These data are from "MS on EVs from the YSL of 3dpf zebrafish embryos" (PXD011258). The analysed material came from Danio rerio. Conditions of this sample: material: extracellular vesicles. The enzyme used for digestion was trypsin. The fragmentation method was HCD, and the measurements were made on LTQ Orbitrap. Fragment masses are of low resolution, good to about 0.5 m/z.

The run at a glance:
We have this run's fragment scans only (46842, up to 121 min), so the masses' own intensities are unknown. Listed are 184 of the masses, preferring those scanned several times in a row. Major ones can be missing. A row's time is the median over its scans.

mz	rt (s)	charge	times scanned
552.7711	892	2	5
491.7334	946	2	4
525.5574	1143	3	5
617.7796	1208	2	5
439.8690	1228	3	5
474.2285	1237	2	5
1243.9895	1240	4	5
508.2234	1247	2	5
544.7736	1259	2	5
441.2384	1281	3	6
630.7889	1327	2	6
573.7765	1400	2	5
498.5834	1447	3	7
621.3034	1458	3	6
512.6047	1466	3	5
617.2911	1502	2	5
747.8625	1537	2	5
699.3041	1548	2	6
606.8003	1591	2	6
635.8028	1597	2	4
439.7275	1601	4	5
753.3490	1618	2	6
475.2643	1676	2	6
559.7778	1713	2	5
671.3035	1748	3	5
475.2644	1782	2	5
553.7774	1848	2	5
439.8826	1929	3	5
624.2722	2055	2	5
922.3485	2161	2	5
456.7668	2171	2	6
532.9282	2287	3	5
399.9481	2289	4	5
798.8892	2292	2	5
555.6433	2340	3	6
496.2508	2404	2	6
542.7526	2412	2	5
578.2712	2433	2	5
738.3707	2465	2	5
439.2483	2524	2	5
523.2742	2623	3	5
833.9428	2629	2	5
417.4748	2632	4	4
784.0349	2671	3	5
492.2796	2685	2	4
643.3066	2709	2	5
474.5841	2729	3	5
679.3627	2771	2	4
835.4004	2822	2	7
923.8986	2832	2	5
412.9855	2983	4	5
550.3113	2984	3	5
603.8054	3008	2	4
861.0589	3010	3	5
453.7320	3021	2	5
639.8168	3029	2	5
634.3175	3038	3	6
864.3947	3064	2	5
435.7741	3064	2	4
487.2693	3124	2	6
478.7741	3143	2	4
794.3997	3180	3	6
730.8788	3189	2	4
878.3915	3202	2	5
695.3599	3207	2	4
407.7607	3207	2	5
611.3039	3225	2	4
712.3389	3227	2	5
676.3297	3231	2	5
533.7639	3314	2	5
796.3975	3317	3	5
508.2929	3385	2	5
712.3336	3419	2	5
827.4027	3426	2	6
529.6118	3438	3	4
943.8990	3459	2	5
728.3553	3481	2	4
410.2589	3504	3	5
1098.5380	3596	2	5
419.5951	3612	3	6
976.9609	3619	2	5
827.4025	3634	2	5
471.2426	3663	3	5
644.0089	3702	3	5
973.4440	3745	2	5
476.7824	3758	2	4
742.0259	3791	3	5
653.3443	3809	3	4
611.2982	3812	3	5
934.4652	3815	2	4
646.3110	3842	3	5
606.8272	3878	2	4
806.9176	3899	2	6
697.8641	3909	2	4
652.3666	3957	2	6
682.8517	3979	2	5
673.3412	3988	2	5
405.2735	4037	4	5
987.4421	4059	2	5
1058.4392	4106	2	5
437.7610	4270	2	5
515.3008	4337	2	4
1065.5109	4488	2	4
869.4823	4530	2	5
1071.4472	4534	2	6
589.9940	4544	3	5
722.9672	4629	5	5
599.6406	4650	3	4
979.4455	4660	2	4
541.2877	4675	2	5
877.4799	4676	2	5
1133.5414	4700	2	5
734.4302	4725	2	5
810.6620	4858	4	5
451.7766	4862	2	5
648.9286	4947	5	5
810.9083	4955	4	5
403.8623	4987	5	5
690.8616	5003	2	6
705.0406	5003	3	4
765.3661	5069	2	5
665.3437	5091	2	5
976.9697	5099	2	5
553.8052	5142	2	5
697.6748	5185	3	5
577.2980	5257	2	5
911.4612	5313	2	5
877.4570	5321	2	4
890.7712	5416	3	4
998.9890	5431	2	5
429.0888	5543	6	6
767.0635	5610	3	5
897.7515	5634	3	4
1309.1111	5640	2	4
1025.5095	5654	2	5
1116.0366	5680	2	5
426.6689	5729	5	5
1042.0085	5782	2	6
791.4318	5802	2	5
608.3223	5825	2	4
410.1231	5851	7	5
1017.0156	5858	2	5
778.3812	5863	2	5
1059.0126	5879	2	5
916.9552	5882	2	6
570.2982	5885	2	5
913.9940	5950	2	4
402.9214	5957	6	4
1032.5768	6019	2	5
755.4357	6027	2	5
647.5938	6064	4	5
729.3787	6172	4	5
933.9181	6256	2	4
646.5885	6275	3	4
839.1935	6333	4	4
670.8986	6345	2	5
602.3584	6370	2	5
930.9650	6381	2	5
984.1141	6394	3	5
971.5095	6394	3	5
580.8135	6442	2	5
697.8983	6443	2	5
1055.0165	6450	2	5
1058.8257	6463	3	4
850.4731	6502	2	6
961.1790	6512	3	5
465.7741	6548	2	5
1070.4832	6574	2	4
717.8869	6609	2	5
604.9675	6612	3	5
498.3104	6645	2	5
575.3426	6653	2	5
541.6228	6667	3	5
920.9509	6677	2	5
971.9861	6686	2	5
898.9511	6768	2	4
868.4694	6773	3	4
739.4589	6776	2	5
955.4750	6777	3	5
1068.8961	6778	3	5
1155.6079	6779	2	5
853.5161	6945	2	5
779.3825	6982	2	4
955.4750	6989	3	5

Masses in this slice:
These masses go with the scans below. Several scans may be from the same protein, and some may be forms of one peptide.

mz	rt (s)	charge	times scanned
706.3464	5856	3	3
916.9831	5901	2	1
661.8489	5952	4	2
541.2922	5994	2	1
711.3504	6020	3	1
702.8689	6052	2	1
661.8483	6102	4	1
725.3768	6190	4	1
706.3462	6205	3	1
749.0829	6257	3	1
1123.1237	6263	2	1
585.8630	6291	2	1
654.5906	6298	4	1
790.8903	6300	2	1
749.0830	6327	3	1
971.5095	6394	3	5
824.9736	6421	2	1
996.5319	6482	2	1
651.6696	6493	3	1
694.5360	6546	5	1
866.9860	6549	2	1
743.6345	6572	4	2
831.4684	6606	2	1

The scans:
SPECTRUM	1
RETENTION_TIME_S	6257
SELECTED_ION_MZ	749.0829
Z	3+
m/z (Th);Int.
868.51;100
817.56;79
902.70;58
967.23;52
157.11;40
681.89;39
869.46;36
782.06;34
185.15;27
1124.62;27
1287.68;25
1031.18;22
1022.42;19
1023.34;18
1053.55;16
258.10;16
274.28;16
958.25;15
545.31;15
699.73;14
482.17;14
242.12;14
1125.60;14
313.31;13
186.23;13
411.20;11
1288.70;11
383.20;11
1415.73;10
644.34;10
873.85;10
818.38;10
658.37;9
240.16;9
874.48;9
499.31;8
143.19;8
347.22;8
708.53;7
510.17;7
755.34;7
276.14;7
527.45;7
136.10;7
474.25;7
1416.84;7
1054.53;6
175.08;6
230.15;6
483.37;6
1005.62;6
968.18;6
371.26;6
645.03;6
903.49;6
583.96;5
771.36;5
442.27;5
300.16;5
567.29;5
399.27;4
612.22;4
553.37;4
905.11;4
Peak annotations:
y8	868.51
y14++	817.56
y16++	902.70
y17++	967.23
a2 or y1-H2O	157.11
y8 13C	869.46
y13++	782.06
b2	185.15
y10	1124.62
y11	1287.68
y18++	1031.18
y9	1053.55
y2	274.28
y17-H2O++	958.25
y5	545.31
b5-NH3	482.17
y10 13C	1125.60
b3	313.31
y11 13C	1288.70
y12	1415.73
y11++	644.34
y15++	873.85
y6	658.37
b5	499.31
y12++	708.53
immonium Y	136.10
y4	474.25
y12 13C	1416.84
y9 13C	1054.53
y1	175.08
b5-NH3 13C	483.37
y7	771.36
b4	442.27
b6	612.22
Candidates, best first:
1) ALQEGIAFQYAK[Carbamidomethyl]PLLAAEVR: 90%
From: a variant or close relative of Vitellogenin 1 (vtg1, Q1LWN2)

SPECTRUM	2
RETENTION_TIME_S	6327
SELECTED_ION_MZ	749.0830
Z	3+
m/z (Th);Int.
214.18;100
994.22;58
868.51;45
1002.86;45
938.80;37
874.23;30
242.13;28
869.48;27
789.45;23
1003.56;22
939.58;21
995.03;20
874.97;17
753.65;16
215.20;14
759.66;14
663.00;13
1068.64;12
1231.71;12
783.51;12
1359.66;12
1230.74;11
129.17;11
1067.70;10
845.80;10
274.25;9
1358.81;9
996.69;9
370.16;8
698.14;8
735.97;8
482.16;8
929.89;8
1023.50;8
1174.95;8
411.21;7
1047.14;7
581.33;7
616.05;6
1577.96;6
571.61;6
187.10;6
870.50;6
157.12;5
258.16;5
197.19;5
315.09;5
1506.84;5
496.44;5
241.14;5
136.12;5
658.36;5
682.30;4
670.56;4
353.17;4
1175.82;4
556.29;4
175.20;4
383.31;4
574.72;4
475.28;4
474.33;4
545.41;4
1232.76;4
The same precursor as scan 1. A modification may sit on another residue here, which would move the fragments between the two sites. Shared peaks include that scan's y1, y2, y4, y5, y6 and y8.
Peak annotations:
a2	214.18
y8	868.51
y18++	1002.86
y17++	938.80
y16++	874.23
b2	242.13
y13++	753.65
y18-H2O+++ or y18-NH3+++	663.00
b11-H2O	1231.71
b12-H2O	1359.66
y11	1230.74
b1	129.17
y10	1067.70
y15++	845.80
y2	274.25
y12	1358.81
y9	996.69
b3	370.16
b4-NH3	482.16
y11++	616.05
y1-H2O	157.12
immonium Y	136.12
y6	658.36
b3-NH3	353.17
b5	556.29
y1	175.20
y4	474.33
y5	545.41
b11-H2O 13C	1232.76
Candidates, best first:
1) [Carbamidomethyl]-ALQEGIAFQYAKPLLAAEVR: 65%
2) anything else: 35%
From: a variant or close relative of Vitellogenin 1 (vtg1, Q1LWN2), if the peptide is right

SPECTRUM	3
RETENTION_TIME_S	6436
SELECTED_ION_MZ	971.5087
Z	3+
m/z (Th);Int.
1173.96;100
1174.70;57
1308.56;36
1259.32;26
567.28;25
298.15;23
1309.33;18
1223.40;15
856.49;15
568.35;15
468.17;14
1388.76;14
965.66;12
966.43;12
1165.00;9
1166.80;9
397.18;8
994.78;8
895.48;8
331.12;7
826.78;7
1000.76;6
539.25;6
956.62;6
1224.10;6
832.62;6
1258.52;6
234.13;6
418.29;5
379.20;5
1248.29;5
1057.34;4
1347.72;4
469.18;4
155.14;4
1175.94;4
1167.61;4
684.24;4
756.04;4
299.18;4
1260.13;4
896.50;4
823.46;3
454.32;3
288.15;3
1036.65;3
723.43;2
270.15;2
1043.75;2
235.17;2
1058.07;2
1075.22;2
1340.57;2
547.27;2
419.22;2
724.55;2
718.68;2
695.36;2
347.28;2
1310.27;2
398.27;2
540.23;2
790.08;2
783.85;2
Peak annotations:
y21++	1173.96
b21-H2O++	1174.70
y24++ or y12	1308.56
b5	567.28
b2	298.15
y22++	1223.40
b23+++	856.49
b4	468.17
parent-H2O+++	965.66
y21-H2O++ or y21-NH3++	1165.00
b3	397.18
a5	539.25
y2	234.13
y4	418.29
b3-H2O	379.20
b22++	1248.29
b4 13C	469.18
a2	270.15
y5	547.27
y3	347.28
b3 13C	398.27
Candidates, best first:
1) HC[Carbamidomethyl]VAVPSC[Carbamidomethyl]PAELLK[Acetyl]PIHEITAEAISK: 25%
2) anything else: 75%
From: a variant or close relative of Vitellogenin 1 (vtg1, Q1LWN2), if the peptide is right

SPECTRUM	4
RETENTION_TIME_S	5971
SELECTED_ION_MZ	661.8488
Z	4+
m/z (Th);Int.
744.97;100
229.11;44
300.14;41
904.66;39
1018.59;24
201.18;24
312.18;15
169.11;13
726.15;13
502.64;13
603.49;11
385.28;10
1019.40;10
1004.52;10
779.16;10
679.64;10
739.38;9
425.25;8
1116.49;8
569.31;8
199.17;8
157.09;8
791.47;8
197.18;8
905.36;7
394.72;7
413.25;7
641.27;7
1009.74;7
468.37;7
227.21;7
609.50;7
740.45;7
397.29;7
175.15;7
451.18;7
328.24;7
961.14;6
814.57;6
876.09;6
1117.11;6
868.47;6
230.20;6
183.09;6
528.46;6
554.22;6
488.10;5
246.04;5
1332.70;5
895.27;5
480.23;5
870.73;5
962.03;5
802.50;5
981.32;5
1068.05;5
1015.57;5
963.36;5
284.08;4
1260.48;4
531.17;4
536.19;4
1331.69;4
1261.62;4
Peak annotations:
y20+++	744.97
b2	229.11
b3	300.14
y16++	904.66
y18++	1018.59
a2	201.18
y16+++	603.49
a4	385.28
y18+++	679.64
y6	739.38
y20++	1116.49
y1-H2O	157.09
y14++	791.47
b4	413.25
b6	609.50
y1	175.15
y17++	961.14
y7	868.47
y19++	1068.05
y8	1015.57
y11	1260.48
y12	1331.69
y11 13C	1261.62
Candidates, best first:
1) VEALPVDLPEHIASASFETH[Carbamidomethyl]AVVR: 70%
2) anything else: 30%
From: a variant or close relative of Vitellogenin 1 (vtg1, Q1LWN2), if the peptide is right

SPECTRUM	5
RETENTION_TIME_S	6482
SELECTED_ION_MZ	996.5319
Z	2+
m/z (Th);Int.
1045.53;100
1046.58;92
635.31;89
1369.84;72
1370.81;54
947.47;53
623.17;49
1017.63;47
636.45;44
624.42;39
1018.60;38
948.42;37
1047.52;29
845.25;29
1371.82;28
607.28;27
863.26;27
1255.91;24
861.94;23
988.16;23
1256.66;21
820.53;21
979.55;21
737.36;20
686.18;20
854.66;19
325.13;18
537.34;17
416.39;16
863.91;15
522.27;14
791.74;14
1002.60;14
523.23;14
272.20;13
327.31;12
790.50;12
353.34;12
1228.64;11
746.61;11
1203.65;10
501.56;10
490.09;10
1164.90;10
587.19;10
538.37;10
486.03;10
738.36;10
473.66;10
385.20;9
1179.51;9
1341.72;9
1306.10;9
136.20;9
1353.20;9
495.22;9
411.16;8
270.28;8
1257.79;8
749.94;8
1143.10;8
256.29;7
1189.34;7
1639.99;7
Peak annotations:
b9	1045.53
y10	1046.58
b5	635.31
b12	1369.84
b12 13C	1370.81
y9	947.47
y6	623.17
b5 13C	636.45
y9 13C	948.42
y10 13C	1047.52
a5	607.28
b11	1255.91
y7	737.36
b4	522.27
b14++	791.74
b2	272.20
y7 13C	738.36
b3	385.20
y4	411.16
Candidates, best first:
1) RDIHLPITVPINPDGTFS: 99%
From: a variant or close relative of Vitellogenin 1 (vtg1, Q1LWN2)

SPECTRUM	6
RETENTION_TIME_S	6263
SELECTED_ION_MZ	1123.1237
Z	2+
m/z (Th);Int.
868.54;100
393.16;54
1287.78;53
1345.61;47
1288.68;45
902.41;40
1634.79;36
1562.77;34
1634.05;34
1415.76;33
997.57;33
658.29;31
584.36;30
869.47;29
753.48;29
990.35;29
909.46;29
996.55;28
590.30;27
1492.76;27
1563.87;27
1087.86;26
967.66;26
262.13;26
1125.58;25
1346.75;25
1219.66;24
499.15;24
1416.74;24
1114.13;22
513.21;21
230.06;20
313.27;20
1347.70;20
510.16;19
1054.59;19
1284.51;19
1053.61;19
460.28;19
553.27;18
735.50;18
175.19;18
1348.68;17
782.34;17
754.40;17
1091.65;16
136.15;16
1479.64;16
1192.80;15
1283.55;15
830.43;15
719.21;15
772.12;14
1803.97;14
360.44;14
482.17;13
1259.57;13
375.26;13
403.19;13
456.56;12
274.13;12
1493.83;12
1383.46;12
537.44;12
The same neutral mass as scan 1, in a different charge state and at about the same time. The peaks in common include scan 1's y1, y2, y6, y8, y9, y11, y12 and y16++.
Peak annotations:
y8	868.54
y11	1287.78
y11 13C	1288.68
y16++	902.41
y13	1562.77
y14	1634.05
y12	1415.76
y6	658.29
a6	584.36
y8 13C	869.47
y7-H2O	753.48
y13 13C	1563.87
y19++	1087.86
b5	499.15
y12 13C	1416.74
parent-H2O++	1114.13
b3	313.27
y9	1053.61
y1	175.19
y7-H2O 13C	754.40
immonium Y	136.15
b11	1192.80
b8	830.43
y16	1803.97
b5-NH3	482.17
y3	403.19
y2	274.13
Candidates, best first:
1) ALQEGIAFQYAK[Carbamidomethyl]PLLAAEVR: 90%
From: a variant or close relative of Vitellogenin 1 (vtg1, Q1LWN2)

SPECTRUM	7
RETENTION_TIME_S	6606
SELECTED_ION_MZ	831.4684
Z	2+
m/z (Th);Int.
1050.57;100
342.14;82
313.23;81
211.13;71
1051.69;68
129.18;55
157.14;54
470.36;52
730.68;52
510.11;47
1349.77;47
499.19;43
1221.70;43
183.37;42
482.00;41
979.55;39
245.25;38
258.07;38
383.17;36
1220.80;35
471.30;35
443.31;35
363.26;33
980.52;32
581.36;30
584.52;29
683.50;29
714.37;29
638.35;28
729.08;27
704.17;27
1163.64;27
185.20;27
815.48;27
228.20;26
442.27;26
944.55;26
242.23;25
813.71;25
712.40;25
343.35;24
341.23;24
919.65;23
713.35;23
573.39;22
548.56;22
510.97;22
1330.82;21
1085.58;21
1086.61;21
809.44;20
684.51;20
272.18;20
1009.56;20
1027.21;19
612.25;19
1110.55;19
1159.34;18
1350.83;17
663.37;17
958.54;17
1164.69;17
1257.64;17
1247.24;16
Against scan 1, the neutral mass is about 583.30 Da lighter. Recurring here: scan 1's b2, b3, b4, b5 and b6. Shifted by that mass: that scan's y9 to 470.36 (y4 here).
Peak annotations:
y9	1050.57
y3	342.14
b3	313.23
y9 13C	1051.69
a2	157.14
y4	470.36
y12	1349.77
b5	499.19
y8	979.55
y2	245.25
y11	1220.80
b7	683.50
y10	1163.64
b2	185.20
y7-NH3	815.48
y2-NH3	228.20
b4	442.27
b6	612.25
y12 13C	1350.83
b9	958.54
y10 13C	1164.69
Candidates, best first:
1) ALQEGIAFQYAKPLL: 99%
From: a variant or close relative of Vitellogenin 1 (vtg1, Q1LWN2)

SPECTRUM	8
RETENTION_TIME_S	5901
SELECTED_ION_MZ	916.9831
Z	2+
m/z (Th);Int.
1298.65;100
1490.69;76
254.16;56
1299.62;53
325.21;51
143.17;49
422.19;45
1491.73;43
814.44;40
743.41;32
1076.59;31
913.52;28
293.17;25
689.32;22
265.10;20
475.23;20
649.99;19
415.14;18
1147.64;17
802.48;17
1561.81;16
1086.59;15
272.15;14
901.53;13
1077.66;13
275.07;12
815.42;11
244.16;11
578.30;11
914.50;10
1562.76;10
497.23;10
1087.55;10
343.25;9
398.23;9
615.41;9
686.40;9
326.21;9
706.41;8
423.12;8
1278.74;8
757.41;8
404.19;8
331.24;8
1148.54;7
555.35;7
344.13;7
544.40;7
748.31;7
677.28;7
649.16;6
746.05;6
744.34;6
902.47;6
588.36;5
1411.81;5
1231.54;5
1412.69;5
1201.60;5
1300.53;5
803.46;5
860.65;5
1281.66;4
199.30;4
Peak annotations:
y15	1490.69
b2-H2O	254.16
b3-H2O	325.21
a1	143.17
b4-H2O	422.19
y15 13C	1491.73
y9	814.44
y8	743.41
y11	1076.59
y10	913.52
y12	1147.64
y16	1561.81
b2	272.15
y11 13C	1077.66
y9 13C	815.42
a2	244.16
y10 13C	914.50
y16 13C	1562.76
b3	343.25
y6	615.41
y7	686.40
b4-H2O 13C	423.12
y13	1278.74
b7	757.41
y3	331.24
y12 13C	1148.54
b5	555.35
y5	544.40
y15++	746.05
y8 13C	744.34
b12-NH3	1201.60
Candidates, best first:
1) [Carbamidomethyl]-ITAPDMAYVAGAANVAIK: 60%
2) anything else: 40%
From: a variant or close relative of Vitellogenin 1 (vtg1, Q1LWN2), if the peptide is right

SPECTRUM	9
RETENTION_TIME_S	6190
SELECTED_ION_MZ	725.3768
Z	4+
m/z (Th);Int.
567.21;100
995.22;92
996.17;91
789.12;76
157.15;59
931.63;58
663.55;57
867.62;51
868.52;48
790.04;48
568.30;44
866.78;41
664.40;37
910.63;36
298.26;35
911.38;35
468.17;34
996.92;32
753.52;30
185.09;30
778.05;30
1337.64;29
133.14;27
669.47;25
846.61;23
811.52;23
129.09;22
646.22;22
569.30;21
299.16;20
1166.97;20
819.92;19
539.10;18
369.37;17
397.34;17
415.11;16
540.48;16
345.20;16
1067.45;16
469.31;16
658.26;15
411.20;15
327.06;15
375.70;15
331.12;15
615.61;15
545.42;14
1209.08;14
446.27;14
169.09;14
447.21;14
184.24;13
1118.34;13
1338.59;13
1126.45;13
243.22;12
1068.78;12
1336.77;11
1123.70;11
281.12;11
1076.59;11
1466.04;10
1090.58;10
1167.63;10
Peak annotations:
b5	567.21
y18+++	663.55
b5 13C	568.30
y16++	910.63
b2	298.26
b4	468.17
y21+++	778.05
y1-H2O	129.09
y6 or b6-H2O	646.22
y21++	1166.97
b3	397.34
b10++	540.48
b19-H2O++	1067.45
y4	446.27
y20++ or b20-H2O++	1118.34
y10	1126.45
y12	1336.77
b19++	1076.59
Candidates, best first:
1) HC[Carbamidomethyl]VAVPSC[Carbamidomethyl]PAELLKPIHEITAEAIS[Formyl]K: 80%
2) HC[Carbamidomethyl]VAVPSC[Carbamidomethyl]PAELLKPIHEITAEAISK[Formyl]: 5%
3) anything else: 15%
Same sequence; the site is what is uncertain.
From: a variant or close relative of Vitellogenin 1 (vtg1, Q1LWN2)

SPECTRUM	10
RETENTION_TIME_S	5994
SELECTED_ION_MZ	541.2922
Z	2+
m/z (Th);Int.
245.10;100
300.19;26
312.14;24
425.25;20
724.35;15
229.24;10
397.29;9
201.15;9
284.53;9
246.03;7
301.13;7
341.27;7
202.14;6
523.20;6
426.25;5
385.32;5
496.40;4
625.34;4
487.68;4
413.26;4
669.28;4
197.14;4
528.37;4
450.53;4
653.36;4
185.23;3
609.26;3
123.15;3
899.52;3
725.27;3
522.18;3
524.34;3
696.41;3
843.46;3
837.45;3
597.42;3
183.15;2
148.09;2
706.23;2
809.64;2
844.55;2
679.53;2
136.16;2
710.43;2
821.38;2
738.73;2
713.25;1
Peak annotations:
y2	245.10
b3	300.19
b7	724.35
b2	229.24
a2	201.15
a4	385.32
b4	413.26
y6	669.28
b6	609.26
b7 13C	725.27
a7	696.41
b8	837.45
y1	148.09
Candidates, best first:
1) VEALPVDLPE: 99%
From: a variant or close relative of Vitellogenin 1 (vtg1, Q1LWN2)

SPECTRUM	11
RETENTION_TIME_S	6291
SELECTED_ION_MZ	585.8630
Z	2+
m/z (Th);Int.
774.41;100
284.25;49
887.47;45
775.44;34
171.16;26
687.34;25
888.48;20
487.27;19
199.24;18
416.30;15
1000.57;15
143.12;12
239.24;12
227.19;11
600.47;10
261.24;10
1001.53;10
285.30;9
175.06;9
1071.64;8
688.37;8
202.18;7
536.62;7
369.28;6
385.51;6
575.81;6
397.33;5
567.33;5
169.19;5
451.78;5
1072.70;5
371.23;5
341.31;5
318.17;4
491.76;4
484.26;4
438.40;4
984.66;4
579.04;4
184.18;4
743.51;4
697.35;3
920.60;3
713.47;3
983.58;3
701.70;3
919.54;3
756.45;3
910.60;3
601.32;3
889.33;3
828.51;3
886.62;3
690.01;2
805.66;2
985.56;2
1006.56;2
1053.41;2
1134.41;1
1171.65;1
Peak annotations:
y8	774.41
b3	284.25
y9	887.47
y8 13C	775.44
b2	171.16
y7	687.34
y9 13C	888.48
y5	487.27
y4	416.30
y10	1000.57
a2	143.12
y6	600.47
y10 13C	1001.53
y1	175.06
y11	1071.64
y7 13C	688.37
a4	369.28
b4	397.33
y11 13C	1072.70
b5	484.26
y10-NH3	983.58
y8-H2O	756.45
y6 13C	601.32
Candidates, best first:
1) VALISSLAGALR: 99%
From: a variant or close relative of Vitellogenin 1 (vtg1, Q1LWN2)

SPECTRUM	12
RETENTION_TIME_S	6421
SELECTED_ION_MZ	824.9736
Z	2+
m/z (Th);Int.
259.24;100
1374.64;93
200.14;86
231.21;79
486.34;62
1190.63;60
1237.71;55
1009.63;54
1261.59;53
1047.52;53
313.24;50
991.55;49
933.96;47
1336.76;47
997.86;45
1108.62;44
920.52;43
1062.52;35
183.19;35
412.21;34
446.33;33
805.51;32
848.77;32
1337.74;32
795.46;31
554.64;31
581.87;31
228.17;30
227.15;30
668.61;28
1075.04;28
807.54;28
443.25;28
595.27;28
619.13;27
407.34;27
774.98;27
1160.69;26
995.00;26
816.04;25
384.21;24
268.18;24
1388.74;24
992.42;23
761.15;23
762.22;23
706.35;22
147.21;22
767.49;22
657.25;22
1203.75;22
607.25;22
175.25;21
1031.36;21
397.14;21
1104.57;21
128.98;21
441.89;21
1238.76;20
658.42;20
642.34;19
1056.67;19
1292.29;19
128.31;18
Peak annotations:
b2	200.14
y11	1237.71
y9	1009.63
b3	313.24
b9	991.55
y12	1336.76
y10	1108.62
b4	412.21
y4	446.33
y12 13C	1337.74
y7	795.46
parent-H2O++	816.04
a4	384.21
b13	1388.74
b9 13C	992.42
y1	147.21
b11	1203.75
b10	1104.57
y11 13C	1238.76
y6	658.42
Candidates, best first:
1) AQIVEVLTHLVANNK: 99%
From: a variant or close relative of Vitellogenin 1 (vtg1, Q1LWN2)

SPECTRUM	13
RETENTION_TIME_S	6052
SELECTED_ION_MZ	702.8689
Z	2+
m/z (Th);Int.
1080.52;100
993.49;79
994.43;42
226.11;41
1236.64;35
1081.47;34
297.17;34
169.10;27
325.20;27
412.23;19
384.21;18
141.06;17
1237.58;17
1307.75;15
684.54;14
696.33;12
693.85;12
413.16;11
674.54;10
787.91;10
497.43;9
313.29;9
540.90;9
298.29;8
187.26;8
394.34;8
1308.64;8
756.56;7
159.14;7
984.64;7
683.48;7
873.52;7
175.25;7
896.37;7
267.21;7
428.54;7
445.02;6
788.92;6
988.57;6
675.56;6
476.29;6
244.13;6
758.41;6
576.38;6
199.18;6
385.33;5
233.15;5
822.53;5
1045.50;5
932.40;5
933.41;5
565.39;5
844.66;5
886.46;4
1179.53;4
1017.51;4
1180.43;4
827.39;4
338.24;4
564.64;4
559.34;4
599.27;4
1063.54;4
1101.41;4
Peak annotations:
y9	1080.52
y8	993.49
y8 13C	994.43
b3	226.11
y11	1236.64
y9 13C	1081.47
a4	297.17
b2	169.10
b4	325.20
b5	412.23
a5	384.21
a2	141.06
y11 13C	1237.58
y12	1307.75
y5	696.33
parent-H2O++	693.85
y8++	497.43
y9++	540.90
b5-H2O	394.34
y12 13C	1308.64
y1	175.25
y7	896.37
b9-H2O	822.53
y4	565.39
y10	1179.53
y2	338.24
y9-NH3	1063.54
Candidates, best first:
1) PAGVSPTVMNLYR: 99%
From: a variant or close relative of Vitellogenin 1 (vtg1, Q1LWN2)

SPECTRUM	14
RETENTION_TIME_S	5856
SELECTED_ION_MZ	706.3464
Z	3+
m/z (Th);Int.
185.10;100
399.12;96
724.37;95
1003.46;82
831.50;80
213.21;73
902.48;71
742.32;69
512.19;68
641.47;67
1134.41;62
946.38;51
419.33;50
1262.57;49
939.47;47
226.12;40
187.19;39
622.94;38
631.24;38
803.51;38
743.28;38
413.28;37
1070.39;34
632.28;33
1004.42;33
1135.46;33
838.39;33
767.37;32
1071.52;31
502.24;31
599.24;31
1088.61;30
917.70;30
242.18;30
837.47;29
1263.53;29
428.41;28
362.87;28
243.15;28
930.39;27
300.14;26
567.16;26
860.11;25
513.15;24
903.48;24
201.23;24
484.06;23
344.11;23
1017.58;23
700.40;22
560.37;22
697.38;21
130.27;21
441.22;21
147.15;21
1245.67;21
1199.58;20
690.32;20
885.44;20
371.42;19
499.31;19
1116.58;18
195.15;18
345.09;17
Peak annotations:
a2	185.10
b4	399.12
b7-H2O	724.37
y9	1003.46
y7	831.50
b2	213.21
y8	902.48
b7	742.32
b5	512.19
b6	641.47
y10	1134.41
y11	1262.57
y5	631.24
y14++	803.51
b7 13C	743.28
y3	413.28
y9 13C	1004.42
y10 13C	1135.46
y9++	502.24
b11-H2O++	599.24
y16++	917.70
b8-H2O	837.47
y11 13C	1263.53
b8++	428.41
y15++	860.11
b5 13C	513.15
y8 13C	903.48
parent-H2O+++	700.40
y4	560.37
y1	147.15
y8-NH3	885.44
b2-H2O	195.15
Candidates, best first:
1) [Delta:H(2)C(2)]-VSADLETIQMTASLAM[Oxidation]HEK: 85%
2) anything else: 15%
From: a variant or close relative of Vitellogenin 1 (vtg1, Q1LWN2)

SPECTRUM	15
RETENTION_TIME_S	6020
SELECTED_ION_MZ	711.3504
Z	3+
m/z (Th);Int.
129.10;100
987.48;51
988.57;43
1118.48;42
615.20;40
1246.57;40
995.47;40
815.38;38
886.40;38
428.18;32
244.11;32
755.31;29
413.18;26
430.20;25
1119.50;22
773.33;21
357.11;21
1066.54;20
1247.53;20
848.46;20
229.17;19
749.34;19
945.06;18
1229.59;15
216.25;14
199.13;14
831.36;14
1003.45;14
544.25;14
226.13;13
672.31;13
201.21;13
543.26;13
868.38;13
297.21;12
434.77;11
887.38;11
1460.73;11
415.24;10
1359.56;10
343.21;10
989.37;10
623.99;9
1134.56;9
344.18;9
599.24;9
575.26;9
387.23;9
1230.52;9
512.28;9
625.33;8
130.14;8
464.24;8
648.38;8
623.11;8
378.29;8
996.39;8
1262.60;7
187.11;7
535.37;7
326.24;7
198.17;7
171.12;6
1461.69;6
Peak annotations:
a1 or y1-H2O	129.10
y9	987.48
y10	1118.48
y5	615.20
y11 or b11	1246.57
y7	815.38
y8 or b8	886.40
b2	244.11
b7-H2O	755.31
y3	413.18
b4	430.20
y10 13C	1119.50
b7	773.33
y17++	945.06
b11-NH3 or y11-NH3	1229.59
y4	544.25
b2-H2O	226.13
b6	672.31
b5	543.26
b8-H2O or y8-H2O	868.38
b3-H2O	297.21
y13	1460.73
y12	1359.56
y11++ or b11++	623.99
b7++	387.23
y3-H2O++	198.17
y13 13C	1461.69
Candidates, best first:
1) [Carbamidomethyl]-VSADLETIQMTASLAMHEK: 85%
2) anything else: 15%
From: a variant or close relative of Vitellogenin 1 (vtg1, Q1LWN2)

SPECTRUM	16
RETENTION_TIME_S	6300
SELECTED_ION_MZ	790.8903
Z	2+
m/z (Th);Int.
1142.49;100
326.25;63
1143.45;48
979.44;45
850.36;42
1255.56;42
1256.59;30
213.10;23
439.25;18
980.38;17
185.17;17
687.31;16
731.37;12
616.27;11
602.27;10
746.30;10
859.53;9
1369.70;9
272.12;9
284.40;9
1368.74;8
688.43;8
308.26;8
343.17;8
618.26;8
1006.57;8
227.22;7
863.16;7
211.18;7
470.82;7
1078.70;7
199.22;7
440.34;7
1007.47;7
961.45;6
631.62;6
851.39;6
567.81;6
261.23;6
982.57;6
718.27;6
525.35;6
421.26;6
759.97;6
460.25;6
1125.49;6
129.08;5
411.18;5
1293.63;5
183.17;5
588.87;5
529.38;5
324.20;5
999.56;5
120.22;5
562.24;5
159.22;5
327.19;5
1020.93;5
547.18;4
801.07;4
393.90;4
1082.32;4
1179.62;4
Peak annotations:
y9	1142.49
b3	326.25
y9 13C	1143.45
y8	979.44
y7	850.36
y10	1255.56
y10 13C	1256.59
b2	213.10
b4	439.25
y8 13C	980.38
a2	185.17
y6	687.31
b6	731.37
y5	616.27
b5	602.27
y11 13C	1369.70
y2	272.12
y11	1368.74
y6 13C	688.43
b3-H2O	308.26
b4 13C	440.34
y8-H2O	961.45
y7 13C	851.39
b4-H2O	421.26
y9-NH3	1125.49
a4	411.18
Candidates, best first:
1) DPLLYEYAGTWPR: 99%
From: a variant or close relative of Vitellogenin 1 (vtg1, Q1LWN2)

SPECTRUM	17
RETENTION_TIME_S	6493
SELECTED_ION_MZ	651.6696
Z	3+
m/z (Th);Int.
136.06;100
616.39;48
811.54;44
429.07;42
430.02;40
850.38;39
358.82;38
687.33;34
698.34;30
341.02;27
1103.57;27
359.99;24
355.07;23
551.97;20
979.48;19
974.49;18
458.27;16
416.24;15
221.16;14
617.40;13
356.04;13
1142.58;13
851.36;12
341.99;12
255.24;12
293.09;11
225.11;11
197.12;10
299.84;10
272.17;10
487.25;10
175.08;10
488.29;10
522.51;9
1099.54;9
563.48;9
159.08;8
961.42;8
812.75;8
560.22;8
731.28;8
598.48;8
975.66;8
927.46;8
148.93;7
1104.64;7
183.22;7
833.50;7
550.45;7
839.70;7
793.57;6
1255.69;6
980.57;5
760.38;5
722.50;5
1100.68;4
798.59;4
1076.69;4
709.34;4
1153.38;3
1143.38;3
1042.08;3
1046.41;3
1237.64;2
Against scan 16, the neutral mass is about 372.22 Da heavier. The peaks in common include that scan's y2, y5, y6, y7, y8, y9 and y10. Shifted by that mass: scan 16's b3 to 698.34 (b6 here), b4 to 811.54 (b7 here), b5 to 974.49 (b8 here), b6 to 1103.57 (b9 here).
Peak annotations:
immonium Y	136.06
y5	616.39
b7	811.54
y7	850.38
y6	687.33
b6	698.34
b9	1103.57
y8	979.48
b8	974.49
y3	458.27
y5 13C	617.40
y9	1142.58
y7 13C	851.36
y2-NH3	255.24
b5++	293.09
b2-NH3	225.11
y2	272.17
y1	175.08
immonium W	159.08
y8-H2O	961.42
b8 13C	975.66
b9 13C	1104.64
b7-H2O	793.57
y10	1255.69
y8 13C	980.57
y10-H2O	1237.64
Candidates, best first:
1) KLMDPLLYEYAGTWPR: 99%
From: a variant or close relative of Vitellogenin 1 (vtg1, Q1LWN2)

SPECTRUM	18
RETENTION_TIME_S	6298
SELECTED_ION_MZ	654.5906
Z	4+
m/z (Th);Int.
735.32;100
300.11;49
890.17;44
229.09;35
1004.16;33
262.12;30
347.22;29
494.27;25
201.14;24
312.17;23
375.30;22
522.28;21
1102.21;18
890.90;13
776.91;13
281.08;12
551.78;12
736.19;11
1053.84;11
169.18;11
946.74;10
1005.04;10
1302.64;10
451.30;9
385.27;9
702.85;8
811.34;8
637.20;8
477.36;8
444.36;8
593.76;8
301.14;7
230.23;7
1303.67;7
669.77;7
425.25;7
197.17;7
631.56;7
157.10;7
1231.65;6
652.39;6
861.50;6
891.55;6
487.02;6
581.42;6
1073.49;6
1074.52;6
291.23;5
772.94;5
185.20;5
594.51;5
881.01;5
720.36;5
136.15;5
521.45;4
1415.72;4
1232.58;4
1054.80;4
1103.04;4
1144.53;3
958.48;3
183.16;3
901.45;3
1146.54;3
Peak annotations:
y20+++	735.32
b3	300.11
y16++	890.17
b2	229.09
y18++	1004.16
a2	201.14
y20++	1102.21
y14++	776.91
y19++	1053.84
y17++	946.74
y12	1302.64
a4	385.27
y19+++	702.85
y7	811.34
y4	444.36
y16+++	593.76
y12 13C	1303.67
y18+++	669.77
y17+++	631.56
y1-H2O	157.10
y11	1231.65
y5	581.42
y9	1073.49
y5++	291.23
y21+++	772.94
y16-H2O++	881.01
y13	1415.72
y11 13C	1232.58
y10	1144.53
y8	958.48
Candidates, best first:
1) VEALPVDLPEHIASAS[Formyl]FETHAVVR: 85%
2) anything else: 15%
From: a variant or close relative of Vitellogenin 1 (vtg1, Q1LWN2)

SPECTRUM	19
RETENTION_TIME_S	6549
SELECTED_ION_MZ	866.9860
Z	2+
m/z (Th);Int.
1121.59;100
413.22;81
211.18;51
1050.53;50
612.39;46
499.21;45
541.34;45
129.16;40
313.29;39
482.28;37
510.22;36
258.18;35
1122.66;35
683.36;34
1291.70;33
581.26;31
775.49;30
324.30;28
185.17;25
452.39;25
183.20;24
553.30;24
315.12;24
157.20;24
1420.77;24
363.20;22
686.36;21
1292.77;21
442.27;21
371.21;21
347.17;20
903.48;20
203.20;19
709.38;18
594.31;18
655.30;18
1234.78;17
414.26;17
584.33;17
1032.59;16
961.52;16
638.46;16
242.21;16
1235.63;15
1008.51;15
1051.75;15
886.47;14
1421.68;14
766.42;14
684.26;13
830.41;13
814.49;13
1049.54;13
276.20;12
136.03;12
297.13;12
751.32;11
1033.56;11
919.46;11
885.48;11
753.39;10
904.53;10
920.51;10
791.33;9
Relative to scan 7, the neutral mass is about 71.04 Da heavier. Shared peaks include scan 7's b2, b3, b4, b5 and b7. Shifted by that mass: that scan's y3 to 413.22 (y4 here), y4 to 541.34 (y5 here), y8 to 1050.53 (y9 here), y9 to 1121.59 (y10 here), y10 to 1234.78 (y11 here).
Peak annotations:
y10	1121.59
y4	413.22
y9	1050.53
y6	612.39
b5	499.21
y5	541.34
b3	313.29
b5-NH3	482.28
y10 13C	1122.66
b7	683.36
y12	1291.70
y7	775.49
b2	185.17
y8++	452.39
a2	157.20
y13	1420.77
y12 13C	1292.77
b4	442.27
y8	903.48
y2	203.20
b13++	709.38
b6-H2O	594.31
a7	655.30
y11	1234.78
a6	584.33
y9-H2O	1032.59
y11 13C	1235.63
y8-NH3	886.47
y13 13C	1421.68
b7 13C	684.26
b8	830.41
immonium Y	136.03
y8-H2O	885.48
y8 13C	904.53
Candidates, best first:
1) ALQEGIAFQYAKPLLA: 99%
From: a variant or close relative of Vitellogenin 1 (vtg1, Q1LWN2)

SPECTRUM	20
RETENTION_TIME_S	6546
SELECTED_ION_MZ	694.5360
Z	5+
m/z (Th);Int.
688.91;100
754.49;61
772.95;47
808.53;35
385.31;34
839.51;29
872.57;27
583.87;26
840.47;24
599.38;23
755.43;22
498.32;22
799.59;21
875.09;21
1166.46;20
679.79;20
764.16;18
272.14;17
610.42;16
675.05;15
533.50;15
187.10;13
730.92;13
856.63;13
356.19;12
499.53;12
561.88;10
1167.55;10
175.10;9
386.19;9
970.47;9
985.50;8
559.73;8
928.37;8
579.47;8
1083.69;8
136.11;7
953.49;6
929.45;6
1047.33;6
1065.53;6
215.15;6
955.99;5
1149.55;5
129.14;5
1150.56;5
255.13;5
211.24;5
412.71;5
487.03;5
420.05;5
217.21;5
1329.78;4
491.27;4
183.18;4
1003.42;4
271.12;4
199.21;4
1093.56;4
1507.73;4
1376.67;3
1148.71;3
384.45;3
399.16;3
Peak annotations: -
Candidates, best first: unidentified

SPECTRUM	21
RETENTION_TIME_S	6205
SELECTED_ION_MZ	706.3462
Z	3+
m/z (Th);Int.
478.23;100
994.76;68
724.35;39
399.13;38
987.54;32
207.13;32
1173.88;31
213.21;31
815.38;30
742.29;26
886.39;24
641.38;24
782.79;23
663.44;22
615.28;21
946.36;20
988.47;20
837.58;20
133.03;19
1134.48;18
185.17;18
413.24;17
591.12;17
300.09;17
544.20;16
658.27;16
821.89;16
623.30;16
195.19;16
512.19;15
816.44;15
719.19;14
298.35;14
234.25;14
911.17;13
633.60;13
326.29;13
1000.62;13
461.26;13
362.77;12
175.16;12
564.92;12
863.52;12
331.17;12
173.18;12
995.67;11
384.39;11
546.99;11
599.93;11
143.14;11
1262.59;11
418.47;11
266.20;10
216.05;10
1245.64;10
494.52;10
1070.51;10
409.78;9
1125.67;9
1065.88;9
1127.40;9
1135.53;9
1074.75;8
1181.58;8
Same precursor as scan 14, but 6 min later. A modification may sit on another residue here, which would move the fragments between the two sites. Recurring here: scan 14's b2, b4, b5, b6, b7, y3, y10 and y11.
Peak annotations:
b7-H2O	724.35
b4	399.13
y9	987.54
y3++	207.13
b2	213.21
y7	815.38
b7	742.29
y8	886.39
b6	641.38
y5	615.28
y9 13C	988.47
y10	1134.48
a2	185.17
y3	413.24
y4	544.20
b5	512.19
y7 13C	816.44
y11	1262.59
b3-H2O	266.20
y9++	494.52
y10 13C	1135.53
Candidates, best first:
1) [Delta:H(2)C(2)]-VSADLETIQM[Oxidation]TASLAMHEK: 90%
From: a variant or close relative of Vitellogenin 1 (vtg1, Q1LWN2)

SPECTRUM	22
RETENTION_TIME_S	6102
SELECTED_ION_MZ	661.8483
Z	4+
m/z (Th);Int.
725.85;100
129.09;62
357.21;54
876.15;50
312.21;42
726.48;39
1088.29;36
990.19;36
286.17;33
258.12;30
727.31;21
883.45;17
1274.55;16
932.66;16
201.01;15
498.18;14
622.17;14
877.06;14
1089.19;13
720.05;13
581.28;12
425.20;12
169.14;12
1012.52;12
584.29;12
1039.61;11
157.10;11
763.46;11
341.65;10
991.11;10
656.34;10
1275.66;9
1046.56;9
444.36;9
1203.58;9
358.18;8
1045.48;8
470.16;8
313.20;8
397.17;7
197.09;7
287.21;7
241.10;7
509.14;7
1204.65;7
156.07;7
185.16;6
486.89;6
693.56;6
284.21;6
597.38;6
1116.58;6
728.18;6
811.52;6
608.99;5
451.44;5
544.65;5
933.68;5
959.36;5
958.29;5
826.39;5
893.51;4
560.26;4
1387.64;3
Against scan 18, the neutral mass is about 29.03 Da heavier. Recurring here: scan 18's y4, y5 and y7.
Peak annotations:
y20+++	725.85
a1	129.09
b3	357.21
y16++	876.15
y20++	1088.29
y18++	990.19
b2	286.17
a2	258.12
y12	1274.55
y17++	932.66
y17+++	622.17
y5	581.28
y16+++	584.29
y19++	1039.61
b1	157.10
y6++	341.65
y12 13C	1275.66
y4	444.36
y11	1203.58
b3 13C	358.18
y9	1045.48
b4	470.16
y14+++	509.14
y11 13C	1204.65
y19+++	693.56
y10	1116.58
y7	811.52
y13	1387.64
Candidates, best first:
1) [Carbamidomethyl]-VEALPVDLPEHIASASFETHAVVR: 75%
2) VE[Carbamidomethyl]ALPVDLPEHIASASFETHAVVR: 10%
3) anything else: 15%
Same sequence; the site is what is uncertain.
From: a variant or close relative of Vitellogenin 1 (vtg1, Q1LWN2), if the peptide is right

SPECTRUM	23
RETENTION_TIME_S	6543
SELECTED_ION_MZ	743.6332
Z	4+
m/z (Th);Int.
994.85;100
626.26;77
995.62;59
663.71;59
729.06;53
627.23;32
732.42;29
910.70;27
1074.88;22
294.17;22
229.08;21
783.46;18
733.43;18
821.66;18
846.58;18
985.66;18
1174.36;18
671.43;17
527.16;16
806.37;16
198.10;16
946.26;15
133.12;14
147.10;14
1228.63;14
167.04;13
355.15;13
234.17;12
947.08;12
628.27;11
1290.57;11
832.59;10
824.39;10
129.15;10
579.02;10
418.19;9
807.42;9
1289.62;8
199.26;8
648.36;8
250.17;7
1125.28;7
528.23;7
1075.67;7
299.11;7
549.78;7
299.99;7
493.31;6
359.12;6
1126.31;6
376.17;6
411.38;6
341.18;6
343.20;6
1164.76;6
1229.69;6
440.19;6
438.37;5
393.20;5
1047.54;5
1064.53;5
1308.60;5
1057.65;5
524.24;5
Peak annotations:
y18++	994.85
b5	626.26
y18+++	663.71
b5 13C	627.23
y16++	910.70
y19++	1074.88
b3++	229.08
y18-H2O++	985.66
b4	527.16
b7-H2O	806.37
y17++	946.26
y1	147.10
a1	167.04
b2	355.15
y2	234.17
y12-H2O	1290.57
y8 or b14++	832.59
b7	824.39
y1-H2O	129.15
y4	418.19
b7-H2O 13C	807.42
y6	648.36
y20++	1125.28
b4 13C	528.23
y21-H2O++	1164.76
y12	1308.60
Candidates, best first:
1) [Carbamidomethyl]-HC[Carbamidomethyl]TAVPTC[Carbamidomethyl]PAELLRPIHEIATEAISK: 65%
2) H[Carbamidomethyl]C[Carbamidomethyl]TAVPTC[Carbamidomethyl]PAELLRPIHEIATEAISK: 25%
Same sequence; the site is what is uncertain.
From: a variant or close relative of Vitellogenin 1 (vtg1, Q1LWN2)

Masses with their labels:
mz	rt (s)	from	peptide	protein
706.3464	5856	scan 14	[Delta:H(2)C(2)]-VSADLETIQMTASLAM[Oxidation]HEK	a variant or close relative of vtg1
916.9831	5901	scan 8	[Carbamidomethyl]-ITAPDMAYVAGAANVAIK (uncertain)	a variant or close relative of vtg1, if the peptide is right
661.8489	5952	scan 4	VEALPVDLPEHIASASFETH[Carbamidomethyl]AVVR (uncertain)	a variant or close relative of vtg1, if the peptide is right
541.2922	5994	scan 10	VEALPVDLPE	a variant or close relative of vtg1
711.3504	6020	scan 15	[Carbamidomethyl]-VSADLETIQMTASLAMHEK	a variant or close relative of vtg1
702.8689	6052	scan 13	PAGVSPTVMNLYR	a variant or close relative of vtg1
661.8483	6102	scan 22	[Carbamidomethyl]-VEALPVDLPEHIASASFETHAVVR (uncertain)	a variant or close relative of vtg1, if the peptide is right
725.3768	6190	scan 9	HC[Carbamidomethyl]VAVPSC[Carbamidomethyl]PAELLKPIHEITAEAIS[Formyl]K (site uncertain)	a variant or close relative of vtg1
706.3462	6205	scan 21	[Delta:H(2)C(2)]-VSADLETIQM[Oxidation]TASLAMHEK	a variant or close relative of vtg1
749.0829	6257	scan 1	ALQEGIAFQYAK[Carbamidomethyl]PLLAAEVR	a variant or close relative of vtg1
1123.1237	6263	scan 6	ALQEGIAFQYAK[Carbamidomethyl]PLLAAEVR	a variant or close relative of vtg1
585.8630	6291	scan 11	VALISSLAGALR	a variant or close relative of vtg1
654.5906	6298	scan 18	VEALPVDLPEHIASAS[Formyl]FETHAVVR	a variant or close relative of vtg1
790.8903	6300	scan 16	DPLLYEYAGTWPR	a variant or close relative of vtg1
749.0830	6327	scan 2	[Carbamidomethyl]-ALQEGIAFQYAKPLLAAEVR (uncertain)	a variant or close relative of vtg1, if the peptide is right
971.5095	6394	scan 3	HC[Carbamidomethyl]VAVPSC[Carbamidomethyl]PAELLK[Acetyl]PIHEITAEAISK (only a guess)	a variant or close relative of vtg1, if the peptide is right
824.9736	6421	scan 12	AQIVEVLTHLVANNK	a variant or close relative of vtg1
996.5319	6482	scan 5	RDIHLPITVPINPDGTFS	a variant or close relative of vtg1
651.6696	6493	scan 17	KLMDPLLYEYAGTWPR	a variant or close relative of vtg1
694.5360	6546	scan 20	not assigned	-
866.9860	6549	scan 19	ALQEGIAFQYAKPLLA	a variant or close relative of vtg1
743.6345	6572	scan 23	[Carbamidomethyl]-HC[Carbamidomethyl]TAVPTC[Carbamidomethyl]PAELLRPIHEIATEAISK (site uncertain)	a variant or close relative of vtg1
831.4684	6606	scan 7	ALQEGIAFQYAKPLL	a variant or close relative of vtg1

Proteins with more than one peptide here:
- Scans 1, 5, 6, 7, 9, 10, 11, 12, 13, 14, 15, 16, 17, 18, 19, 21 and 23: 14 peptides of Vitellogenin 1 (vtg1, Q1LWN2) or of its close relatives. Scans 2, 3, 4, 8 and 22 may belong here too.